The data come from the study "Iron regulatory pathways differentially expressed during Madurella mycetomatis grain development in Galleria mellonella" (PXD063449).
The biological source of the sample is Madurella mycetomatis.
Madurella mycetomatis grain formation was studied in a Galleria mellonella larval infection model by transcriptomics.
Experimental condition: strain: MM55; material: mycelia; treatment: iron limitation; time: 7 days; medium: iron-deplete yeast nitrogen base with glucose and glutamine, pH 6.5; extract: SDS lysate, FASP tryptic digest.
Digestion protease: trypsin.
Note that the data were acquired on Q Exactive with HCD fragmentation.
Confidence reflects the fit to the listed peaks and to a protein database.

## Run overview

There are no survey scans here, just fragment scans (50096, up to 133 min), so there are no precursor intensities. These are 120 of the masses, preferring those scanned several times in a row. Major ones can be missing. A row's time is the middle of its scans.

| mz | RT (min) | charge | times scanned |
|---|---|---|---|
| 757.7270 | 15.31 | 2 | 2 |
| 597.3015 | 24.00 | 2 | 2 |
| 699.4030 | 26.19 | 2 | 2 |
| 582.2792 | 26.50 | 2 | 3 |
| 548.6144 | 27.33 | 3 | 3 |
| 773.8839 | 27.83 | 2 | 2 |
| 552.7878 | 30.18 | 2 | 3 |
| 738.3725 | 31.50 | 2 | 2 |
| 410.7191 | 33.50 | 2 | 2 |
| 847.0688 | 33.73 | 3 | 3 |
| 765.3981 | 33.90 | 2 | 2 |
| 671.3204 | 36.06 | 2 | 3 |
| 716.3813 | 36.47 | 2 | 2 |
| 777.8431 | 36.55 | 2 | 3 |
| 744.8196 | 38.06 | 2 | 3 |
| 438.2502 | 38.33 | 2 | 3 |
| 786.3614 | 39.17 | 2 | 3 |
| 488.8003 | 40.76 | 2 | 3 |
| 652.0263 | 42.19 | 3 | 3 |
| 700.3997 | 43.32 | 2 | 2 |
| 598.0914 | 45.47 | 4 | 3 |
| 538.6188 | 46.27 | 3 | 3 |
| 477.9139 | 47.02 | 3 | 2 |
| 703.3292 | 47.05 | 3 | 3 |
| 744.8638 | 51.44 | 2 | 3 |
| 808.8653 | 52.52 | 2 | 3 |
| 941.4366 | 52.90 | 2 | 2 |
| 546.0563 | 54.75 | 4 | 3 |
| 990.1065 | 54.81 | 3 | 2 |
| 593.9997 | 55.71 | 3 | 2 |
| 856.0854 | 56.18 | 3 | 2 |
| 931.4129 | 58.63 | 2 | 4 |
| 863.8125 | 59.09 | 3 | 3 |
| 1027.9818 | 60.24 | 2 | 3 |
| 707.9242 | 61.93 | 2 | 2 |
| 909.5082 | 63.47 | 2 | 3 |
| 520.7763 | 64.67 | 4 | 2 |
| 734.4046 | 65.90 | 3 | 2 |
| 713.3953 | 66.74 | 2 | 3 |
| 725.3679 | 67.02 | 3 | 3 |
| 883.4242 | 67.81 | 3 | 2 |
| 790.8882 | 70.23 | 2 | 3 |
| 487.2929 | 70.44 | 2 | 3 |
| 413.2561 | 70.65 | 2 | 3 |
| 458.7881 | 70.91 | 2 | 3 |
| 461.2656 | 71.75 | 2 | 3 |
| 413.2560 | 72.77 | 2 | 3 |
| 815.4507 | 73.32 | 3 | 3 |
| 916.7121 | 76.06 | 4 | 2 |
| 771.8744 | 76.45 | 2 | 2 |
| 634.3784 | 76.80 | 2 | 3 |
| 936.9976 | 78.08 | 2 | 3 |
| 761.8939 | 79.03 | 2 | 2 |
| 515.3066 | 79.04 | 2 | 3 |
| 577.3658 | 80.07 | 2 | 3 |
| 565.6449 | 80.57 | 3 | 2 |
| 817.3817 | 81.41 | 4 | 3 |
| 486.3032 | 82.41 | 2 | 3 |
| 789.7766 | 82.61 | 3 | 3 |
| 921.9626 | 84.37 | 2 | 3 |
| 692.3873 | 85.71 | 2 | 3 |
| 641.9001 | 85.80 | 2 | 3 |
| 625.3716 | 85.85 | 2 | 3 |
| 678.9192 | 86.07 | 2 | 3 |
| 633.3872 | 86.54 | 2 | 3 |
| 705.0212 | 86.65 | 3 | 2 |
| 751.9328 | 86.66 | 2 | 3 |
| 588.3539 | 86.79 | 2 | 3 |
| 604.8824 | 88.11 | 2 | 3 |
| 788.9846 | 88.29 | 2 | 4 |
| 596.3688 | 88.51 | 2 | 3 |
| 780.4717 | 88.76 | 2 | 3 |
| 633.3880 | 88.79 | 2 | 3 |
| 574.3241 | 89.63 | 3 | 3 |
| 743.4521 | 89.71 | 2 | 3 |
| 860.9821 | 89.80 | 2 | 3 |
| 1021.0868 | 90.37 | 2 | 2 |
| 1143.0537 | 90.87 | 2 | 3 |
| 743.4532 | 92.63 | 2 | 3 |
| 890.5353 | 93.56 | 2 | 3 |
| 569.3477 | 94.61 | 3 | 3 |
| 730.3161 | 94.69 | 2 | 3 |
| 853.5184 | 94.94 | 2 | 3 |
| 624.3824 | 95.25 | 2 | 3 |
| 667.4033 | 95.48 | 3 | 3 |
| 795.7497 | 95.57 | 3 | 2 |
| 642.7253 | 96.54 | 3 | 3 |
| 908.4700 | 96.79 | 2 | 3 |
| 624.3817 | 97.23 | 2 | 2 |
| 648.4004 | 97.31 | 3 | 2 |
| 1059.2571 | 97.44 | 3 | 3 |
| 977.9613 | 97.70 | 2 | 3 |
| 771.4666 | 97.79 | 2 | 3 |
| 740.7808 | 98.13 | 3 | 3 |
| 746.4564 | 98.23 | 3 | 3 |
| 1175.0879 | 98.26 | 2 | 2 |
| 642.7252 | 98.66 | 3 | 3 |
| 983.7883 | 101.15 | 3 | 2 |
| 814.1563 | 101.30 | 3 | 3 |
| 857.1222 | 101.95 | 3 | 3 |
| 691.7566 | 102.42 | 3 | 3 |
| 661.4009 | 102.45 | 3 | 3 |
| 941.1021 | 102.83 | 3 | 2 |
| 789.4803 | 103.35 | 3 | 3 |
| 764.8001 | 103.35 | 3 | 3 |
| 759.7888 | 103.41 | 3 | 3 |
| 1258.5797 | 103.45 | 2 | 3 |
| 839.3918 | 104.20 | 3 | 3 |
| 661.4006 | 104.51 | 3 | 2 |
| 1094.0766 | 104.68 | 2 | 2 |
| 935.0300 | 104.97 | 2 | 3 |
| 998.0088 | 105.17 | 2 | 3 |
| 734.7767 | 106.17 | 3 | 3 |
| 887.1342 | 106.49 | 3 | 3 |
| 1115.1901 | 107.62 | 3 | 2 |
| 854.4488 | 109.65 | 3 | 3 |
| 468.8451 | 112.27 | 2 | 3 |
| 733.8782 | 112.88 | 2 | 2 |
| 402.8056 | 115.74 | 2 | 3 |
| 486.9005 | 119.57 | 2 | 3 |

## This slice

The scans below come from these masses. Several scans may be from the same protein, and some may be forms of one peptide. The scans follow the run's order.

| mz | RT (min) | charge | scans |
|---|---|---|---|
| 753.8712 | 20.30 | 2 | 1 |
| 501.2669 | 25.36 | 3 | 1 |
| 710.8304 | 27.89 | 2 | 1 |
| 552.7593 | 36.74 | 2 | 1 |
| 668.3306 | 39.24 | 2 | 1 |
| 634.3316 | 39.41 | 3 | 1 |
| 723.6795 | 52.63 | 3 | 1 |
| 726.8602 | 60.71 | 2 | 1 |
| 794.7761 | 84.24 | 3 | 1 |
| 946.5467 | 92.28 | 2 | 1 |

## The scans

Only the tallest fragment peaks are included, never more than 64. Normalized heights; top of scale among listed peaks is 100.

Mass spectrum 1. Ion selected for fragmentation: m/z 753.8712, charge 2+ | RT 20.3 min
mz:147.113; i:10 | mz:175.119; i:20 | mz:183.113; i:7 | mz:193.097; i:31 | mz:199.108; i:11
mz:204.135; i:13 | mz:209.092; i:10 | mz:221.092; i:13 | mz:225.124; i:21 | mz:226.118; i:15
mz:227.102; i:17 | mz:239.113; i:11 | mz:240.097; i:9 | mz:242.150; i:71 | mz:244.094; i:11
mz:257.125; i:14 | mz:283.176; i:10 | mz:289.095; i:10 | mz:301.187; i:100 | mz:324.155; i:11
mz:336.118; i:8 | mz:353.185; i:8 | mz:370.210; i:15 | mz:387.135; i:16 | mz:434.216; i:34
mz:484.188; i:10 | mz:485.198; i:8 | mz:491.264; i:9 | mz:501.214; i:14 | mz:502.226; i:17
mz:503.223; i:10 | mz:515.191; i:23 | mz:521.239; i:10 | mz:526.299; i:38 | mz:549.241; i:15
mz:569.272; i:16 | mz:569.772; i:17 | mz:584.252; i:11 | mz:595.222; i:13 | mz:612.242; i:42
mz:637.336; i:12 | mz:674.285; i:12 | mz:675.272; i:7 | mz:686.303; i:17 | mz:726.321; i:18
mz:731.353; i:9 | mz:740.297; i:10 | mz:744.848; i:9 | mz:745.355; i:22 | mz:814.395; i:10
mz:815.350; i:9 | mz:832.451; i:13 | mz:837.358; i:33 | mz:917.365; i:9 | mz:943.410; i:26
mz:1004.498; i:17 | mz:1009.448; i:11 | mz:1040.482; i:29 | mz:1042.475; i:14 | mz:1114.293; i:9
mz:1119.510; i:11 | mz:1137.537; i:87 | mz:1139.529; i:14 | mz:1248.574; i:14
Ranking:
1. IQQPPEC[+57.0215]QPQPGK, probability 99%
From: Fe-S cluster assembly protein DRE2 (MMYC01_200321, A0A175WDT4)
Assignments: 147.113 y1+, 204.135 y2+, 301.187 y3+, 526.299 y5+, 814.395 y7+, 1040.482 y9+, 1137.537 y10+, 569.272 y10++, 242.150 b2+, 370.210 b3+, 283.176 y3-H2O+, 637.336 y6-NH3+, 1248.574 y11-NH3+, 225.124 b2-NH3+, 353.185 b3-NH3+, 745.355 precursor-NH3++, 199.108 internal PE-CO, 209.092 internal PE-H2O, 226.118 internal QP, 227.102 internal PE, 257.125 internal QQ, 289.095 internal C[+57.0215]Q, 324.155 internal PPE, 387.135 internal PEC[+57.0215], 484.188 internal PPEC[+57.0215], 515.191 internal PEC[+57.0215]Q, 612.242 internal PPEC[+57.0215]Q, 569.772 y10++ isotope

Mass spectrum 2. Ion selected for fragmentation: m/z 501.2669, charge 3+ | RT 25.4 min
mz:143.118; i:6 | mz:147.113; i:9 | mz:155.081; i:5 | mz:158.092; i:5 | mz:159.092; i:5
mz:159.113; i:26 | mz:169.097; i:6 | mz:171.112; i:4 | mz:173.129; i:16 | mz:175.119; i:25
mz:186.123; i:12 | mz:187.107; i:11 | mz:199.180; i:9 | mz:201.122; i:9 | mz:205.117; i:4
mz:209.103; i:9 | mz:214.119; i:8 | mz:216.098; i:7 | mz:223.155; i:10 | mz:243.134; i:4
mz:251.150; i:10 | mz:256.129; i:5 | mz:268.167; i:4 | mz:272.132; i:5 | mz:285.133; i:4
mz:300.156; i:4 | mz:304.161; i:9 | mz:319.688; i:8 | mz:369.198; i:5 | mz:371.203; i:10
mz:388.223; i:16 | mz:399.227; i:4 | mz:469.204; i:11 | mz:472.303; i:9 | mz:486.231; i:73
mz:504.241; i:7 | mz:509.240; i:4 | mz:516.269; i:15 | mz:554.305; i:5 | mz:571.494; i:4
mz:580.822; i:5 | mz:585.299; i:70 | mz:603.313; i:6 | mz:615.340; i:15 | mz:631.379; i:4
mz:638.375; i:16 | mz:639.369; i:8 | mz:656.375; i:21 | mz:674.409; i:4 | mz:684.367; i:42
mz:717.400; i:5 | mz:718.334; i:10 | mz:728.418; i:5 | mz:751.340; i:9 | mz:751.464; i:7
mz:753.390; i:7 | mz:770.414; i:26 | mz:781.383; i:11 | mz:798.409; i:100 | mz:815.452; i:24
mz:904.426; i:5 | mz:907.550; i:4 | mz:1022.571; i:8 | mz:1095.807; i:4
Ranking:
1. DGVAHDGVIHIVNR, probability 80%
2. anything else, probability 20%
From: Stabilin-2 (MMYC01_204919, A0A175W6A7), if the peptide is right
Assignments: 175.119 y1+, 388.223 y3+, 638.375 y5+, 319.688 y5++, 751.464 y6+, 907.550 y8+, 1022.571 y9+, 751.340 b8+, 158.092 y1-NH3+, 272.132 y2-NH3+, 371.203 y3-NH3+, 656.375 y12-H2O++

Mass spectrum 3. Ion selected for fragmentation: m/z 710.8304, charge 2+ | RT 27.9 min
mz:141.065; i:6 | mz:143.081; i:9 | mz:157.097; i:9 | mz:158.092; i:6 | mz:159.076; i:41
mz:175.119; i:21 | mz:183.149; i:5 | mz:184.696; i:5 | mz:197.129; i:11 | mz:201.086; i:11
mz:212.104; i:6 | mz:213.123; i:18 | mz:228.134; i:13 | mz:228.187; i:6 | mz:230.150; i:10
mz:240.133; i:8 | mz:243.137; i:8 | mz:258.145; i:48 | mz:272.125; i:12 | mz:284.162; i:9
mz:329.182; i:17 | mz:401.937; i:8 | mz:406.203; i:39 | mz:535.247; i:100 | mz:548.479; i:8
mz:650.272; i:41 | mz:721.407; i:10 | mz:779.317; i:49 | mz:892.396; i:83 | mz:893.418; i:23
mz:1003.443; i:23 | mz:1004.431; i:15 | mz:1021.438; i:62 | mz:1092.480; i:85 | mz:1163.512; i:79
Ranking:
1. TGVAAELEDEGSSR, probability 99%
From: Stabilin-2 (MMYC01_204919, A0A175W6A7)
Assignments: 175.119 y1+, 406.203 y4+, 535.247 y5+, 650.272 y6+, 779.317 y7+, 892.396 y8+, 1021.438 y9+, 1092.480 y10+, 1163.512 y11+, 159.076 b2+, 258.145 b3+, 329.182 b4+, 158.092 y1-NH3+, 141.065 b2-H2O+, 240.133 b3-H2O+, 230.150 a3+, 143.081 internal AA, 157.097 internal GV, 201.086 internal AE, 228.134 internal GVA, 272.125 internal AAE

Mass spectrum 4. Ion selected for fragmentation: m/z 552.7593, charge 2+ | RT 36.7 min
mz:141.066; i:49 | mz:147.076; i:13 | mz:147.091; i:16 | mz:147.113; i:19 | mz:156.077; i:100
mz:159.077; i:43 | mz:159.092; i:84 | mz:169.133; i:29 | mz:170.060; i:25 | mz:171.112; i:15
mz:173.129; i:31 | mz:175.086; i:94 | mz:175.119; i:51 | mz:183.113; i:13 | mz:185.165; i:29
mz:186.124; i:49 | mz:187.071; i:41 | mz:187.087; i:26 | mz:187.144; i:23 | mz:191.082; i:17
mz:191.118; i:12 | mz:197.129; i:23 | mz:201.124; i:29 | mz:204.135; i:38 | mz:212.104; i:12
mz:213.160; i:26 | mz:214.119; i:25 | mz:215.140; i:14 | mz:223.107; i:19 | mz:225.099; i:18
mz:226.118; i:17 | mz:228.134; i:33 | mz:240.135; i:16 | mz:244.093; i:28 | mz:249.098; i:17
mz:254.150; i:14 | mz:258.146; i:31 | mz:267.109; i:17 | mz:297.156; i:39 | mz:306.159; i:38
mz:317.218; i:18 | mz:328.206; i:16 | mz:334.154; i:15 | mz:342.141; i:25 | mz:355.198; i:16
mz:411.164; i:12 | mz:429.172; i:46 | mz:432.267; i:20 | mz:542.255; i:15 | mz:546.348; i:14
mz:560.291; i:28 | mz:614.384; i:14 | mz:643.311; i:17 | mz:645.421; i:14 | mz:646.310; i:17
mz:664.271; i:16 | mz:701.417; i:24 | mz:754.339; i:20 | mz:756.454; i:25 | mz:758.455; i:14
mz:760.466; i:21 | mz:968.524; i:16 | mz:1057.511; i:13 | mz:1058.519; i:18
Ranking: not identified

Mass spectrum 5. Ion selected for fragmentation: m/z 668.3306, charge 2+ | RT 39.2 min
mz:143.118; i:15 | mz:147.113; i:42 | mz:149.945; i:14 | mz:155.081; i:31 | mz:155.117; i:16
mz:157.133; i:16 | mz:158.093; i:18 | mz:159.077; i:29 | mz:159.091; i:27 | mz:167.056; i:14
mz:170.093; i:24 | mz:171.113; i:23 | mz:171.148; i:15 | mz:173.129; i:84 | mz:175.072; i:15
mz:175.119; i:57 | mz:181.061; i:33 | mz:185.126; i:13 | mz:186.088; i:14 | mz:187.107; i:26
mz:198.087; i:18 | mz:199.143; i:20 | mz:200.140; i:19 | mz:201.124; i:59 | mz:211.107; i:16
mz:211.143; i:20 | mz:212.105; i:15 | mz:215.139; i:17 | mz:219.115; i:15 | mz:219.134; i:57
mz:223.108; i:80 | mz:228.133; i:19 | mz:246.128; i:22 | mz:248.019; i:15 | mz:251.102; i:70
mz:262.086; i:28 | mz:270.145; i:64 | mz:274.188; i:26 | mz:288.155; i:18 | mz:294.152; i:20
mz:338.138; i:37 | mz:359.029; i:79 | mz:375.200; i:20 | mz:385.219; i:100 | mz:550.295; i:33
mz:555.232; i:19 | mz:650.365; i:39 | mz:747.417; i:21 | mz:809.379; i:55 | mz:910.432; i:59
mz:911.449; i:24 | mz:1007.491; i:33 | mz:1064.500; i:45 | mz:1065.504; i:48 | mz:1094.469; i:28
Ranking:
1. TGLGPTGSDFEVR, probability 99%
From: AP-3 complex subunit mu-2 (MMYC01_208882, A0A175VSD0)
Assignments: 175.119 y1+, 274.188 y2+, 550.295 y4+, 809.379 y7+, 910.432 y8+, 1064.500 y10+, 159.077 b2+, 158.093 y1-NH3+, 385.219 y3-H2O+, 228.133 internal GLG, 1065.504 y10+ isotope

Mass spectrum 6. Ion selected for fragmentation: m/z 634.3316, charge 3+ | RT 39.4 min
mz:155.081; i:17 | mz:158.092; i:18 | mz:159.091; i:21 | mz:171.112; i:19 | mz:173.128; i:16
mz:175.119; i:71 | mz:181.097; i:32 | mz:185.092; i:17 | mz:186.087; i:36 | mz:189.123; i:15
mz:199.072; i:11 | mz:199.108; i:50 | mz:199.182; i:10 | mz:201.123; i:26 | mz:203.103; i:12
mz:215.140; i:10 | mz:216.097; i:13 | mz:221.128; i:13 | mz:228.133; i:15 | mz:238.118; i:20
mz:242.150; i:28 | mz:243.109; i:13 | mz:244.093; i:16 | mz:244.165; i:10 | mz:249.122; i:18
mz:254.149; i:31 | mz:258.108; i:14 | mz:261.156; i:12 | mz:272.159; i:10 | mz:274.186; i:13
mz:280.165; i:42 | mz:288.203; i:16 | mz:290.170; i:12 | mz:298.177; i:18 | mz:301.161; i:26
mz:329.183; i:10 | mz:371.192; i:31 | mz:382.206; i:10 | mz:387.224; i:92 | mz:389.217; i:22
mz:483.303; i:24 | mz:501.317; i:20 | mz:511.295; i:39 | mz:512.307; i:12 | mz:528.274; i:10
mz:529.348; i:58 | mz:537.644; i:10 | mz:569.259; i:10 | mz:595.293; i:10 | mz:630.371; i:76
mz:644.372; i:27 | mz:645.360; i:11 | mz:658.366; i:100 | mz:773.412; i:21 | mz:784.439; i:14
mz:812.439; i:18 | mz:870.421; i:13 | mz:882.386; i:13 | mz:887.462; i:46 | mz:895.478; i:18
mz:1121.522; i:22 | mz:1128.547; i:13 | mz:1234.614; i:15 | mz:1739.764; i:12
Ranking:
1. SGRPLFPGTTNEDQIIR, probability 99%
From: Negative regulator of the PHO system (MMYC01_209055, A0A175VT31)
Assignments: 175.119 y1+, 288.203 y2+, 529.348 y4+, 644.372 y5+, 773.412 y6+, 887.462 y7+, 301.161 b3+, 511.295 b5+, 658.366 b6+, 812.439 b8+, 158.092 y1-NH3+, 870.421 y7-NH3+, 1128.547 y10-H2O+, 895.478 b9-H2O+, 483.303 a5+, 630.371 a6+

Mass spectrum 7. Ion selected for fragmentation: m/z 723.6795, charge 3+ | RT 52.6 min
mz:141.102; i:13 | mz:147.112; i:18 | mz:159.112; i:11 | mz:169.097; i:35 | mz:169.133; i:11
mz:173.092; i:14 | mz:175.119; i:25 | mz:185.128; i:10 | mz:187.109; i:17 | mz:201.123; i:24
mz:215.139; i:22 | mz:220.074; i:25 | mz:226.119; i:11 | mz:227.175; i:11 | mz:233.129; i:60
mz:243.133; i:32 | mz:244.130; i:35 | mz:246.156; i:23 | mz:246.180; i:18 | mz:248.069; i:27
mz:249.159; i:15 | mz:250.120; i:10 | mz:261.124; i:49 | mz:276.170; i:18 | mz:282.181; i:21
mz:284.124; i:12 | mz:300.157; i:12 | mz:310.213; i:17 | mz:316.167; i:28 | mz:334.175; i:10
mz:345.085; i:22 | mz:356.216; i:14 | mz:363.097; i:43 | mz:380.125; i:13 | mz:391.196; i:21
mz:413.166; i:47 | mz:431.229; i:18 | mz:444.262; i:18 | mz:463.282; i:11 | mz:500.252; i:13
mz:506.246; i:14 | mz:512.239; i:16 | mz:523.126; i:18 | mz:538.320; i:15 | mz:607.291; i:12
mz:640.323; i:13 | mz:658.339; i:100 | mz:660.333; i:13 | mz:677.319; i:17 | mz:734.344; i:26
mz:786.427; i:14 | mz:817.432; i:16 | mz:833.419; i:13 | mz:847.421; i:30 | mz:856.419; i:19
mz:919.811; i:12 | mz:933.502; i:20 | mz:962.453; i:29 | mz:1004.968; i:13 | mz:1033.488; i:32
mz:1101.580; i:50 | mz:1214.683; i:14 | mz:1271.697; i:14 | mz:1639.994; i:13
Ranking:
1. C[+57.0215]SDC[+57.0215]PYIGLPAFKPGEEVK at M+2, probability 99%
From: Fe-S cluster assembly protein DRE2 (MMYC01_200321, A0A175WDT4)
Assignments: 147.112 y1+, 246.180 y2+, 658.339 y6+, 786.427 y7+, 933.502 y8+, 1214.683 y11+, 1271.697 y12+, 248.069 b2+, 363.097 b3+, 523.126 b4+, 640.323 y6-H2O+, 345.085 b3-H2O+, 220.074 a2+, 282.181 internal LPA, 284.124 internal PGE, 316.167 internal PAF, 334.175 internal YIG, 413.166 internal PGEE, 431.229 internal PYIG, 444.262 internal PAFK

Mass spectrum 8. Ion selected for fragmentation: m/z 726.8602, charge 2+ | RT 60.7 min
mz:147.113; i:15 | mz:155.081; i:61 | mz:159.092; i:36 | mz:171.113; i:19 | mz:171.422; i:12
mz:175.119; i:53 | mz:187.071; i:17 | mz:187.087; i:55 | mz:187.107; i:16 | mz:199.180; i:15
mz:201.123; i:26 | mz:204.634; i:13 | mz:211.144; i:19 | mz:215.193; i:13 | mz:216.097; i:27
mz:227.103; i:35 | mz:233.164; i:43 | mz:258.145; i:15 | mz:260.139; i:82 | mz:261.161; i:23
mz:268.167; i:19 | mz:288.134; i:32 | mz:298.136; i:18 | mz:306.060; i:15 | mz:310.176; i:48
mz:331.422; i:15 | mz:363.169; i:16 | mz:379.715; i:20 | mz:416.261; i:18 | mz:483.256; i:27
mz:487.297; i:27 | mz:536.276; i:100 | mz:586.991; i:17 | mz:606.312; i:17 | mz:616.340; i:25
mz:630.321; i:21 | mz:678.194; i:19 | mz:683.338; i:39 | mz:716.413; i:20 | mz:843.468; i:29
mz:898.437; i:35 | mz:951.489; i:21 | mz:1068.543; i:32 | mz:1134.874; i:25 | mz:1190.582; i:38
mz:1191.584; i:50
Ranking:
1. TWPGLSQFPEYK, probability 99%
From: Negative regulator of the PHO system (MMYC01_209055, A0A175VT31)
Assignments: 147.113 y1+, 310.176 y2+, 536.276 y4+, 683.338 y5+, 898.437 y7+, 1068.543 y9+, 288.134 b2+, 260.139 a2+, 258.145 internal GLS, 268.167 internal PGL, 363.169 internal SQF, 483.256 internal PGLSQ, 630.321 internal PGLSQF, 159.092 immonium W

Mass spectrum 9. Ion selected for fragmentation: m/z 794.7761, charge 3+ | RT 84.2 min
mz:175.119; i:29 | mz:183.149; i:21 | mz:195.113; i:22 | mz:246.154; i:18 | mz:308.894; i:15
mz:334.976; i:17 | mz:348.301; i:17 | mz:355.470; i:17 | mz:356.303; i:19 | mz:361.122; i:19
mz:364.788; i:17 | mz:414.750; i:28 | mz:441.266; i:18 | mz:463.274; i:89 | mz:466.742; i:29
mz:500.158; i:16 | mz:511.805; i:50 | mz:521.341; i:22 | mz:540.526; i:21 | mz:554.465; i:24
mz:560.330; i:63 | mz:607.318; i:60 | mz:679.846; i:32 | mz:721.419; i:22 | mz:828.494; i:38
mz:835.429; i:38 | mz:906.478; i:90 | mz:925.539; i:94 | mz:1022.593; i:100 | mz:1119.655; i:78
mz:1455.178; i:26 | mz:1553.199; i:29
Ranking:
1. N[+0.9840]GLIHAIDAPLFPPPPQTTILR, probability 85%
2. anything else, probability 15%
From: Stabilin-2 (MMYC01_204919, A0A175W6A7)
Assignments: 175.119 y1+, 828.494 y7+, 414.750 y7++, 925.539 y8+, 463.274 y8++, 1022.593 y9+, 511.805 y9++, 1119.655 y10+, 560.330 y10++, 607.318 b6+, 835.429 b8+, 906.478 b9+, 195.113 internal PP

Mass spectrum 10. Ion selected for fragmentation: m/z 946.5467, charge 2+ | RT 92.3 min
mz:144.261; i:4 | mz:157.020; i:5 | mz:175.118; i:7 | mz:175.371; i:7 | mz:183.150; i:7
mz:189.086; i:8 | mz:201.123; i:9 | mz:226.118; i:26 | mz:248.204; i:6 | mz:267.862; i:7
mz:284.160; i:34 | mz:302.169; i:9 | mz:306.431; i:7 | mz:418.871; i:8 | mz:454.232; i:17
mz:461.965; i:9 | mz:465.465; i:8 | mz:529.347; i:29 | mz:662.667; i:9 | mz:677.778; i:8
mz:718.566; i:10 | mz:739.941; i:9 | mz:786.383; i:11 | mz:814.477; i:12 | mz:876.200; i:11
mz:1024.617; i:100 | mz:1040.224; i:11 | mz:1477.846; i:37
Ranking:
1. STILPQIDPLGIDLLQR, probability 90%
From: Negative regulator of the PHO system (MMYC01_209055, A0A175VT31)
Assignments: 175.118 y1+, 529.347 y4+, 814.477 y7+, 1024.617 y9+, 1477.846 y13+, 189.086 b2+, 302.169 b3+, 284.160 b3-H2O+, 226.118 internal PQ, 454.232 internal PQID

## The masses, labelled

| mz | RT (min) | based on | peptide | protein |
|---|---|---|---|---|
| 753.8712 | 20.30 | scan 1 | IQQPPEC[+57.0215]QPQPGK | Fe-S cluster assembly protein DRE2 (A0A175WDT4) |
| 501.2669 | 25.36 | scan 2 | DGVAHDGVIHIVNR (uncertain) | Stabilin-2 (A0A175W6A7), if the peptide is right |
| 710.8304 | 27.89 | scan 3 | TGVAAELEDEGSSR | Stabilin-2 (A0A175W6A7) |
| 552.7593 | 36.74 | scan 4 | no label | - |
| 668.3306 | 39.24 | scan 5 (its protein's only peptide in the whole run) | TGLGPTGSDFEVR | AP-3 complex subunit mu-2 (A0A175VSD0) (rests on one peptide) |
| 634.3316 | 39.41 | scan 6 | SGRPLFPGTTNEDQIIR | Negative regulator of the PHO system (A0A175VT31) |
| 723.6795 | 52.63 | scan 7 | C[+57.0215]SDC[+57.0215]PYIGLPAFKPGEEVK at M+2 | Fe-S cluster assembly protein DRE2 (A0A175WDT4) |
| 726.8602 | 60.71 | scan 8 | TWPGLSQFPEYK | Negative regulator of the PHO system (A0A175VT31) |
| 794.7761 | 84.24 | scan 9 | N[+0.9840]GLIHAIDAPLFPPPPQTTILR | Stabilin-2 (A0A175W6A7) |
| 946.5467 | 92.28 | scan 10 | STILPQIDPLGIDLLQR | Negative regulator of the PHO system (A0A175VT31) |

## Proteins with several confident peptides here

- Scans 1 and 7: 2 peptides of Fe-S cluster assembly protein DRE2 (MMYC01_200321, A0A175WDT4). These scans cover residues 253-265 and 331-349 of its 357 residues.
- Scans 3 and 9: 2 peptides of Stabilin-2 (MMYC01_204919, A0A175W6A7). These scans cover residues 271-292 and 308-321 of its 463 residues. Scan 2 may belong here too.
- Scans 6, 8 and 10: 3 peptides of Negative regulator of the PHO system (MMYC01_209055, A0A175VT31). These scans cover residues 392-408, 420-431 and 443-459 of its 520 residues.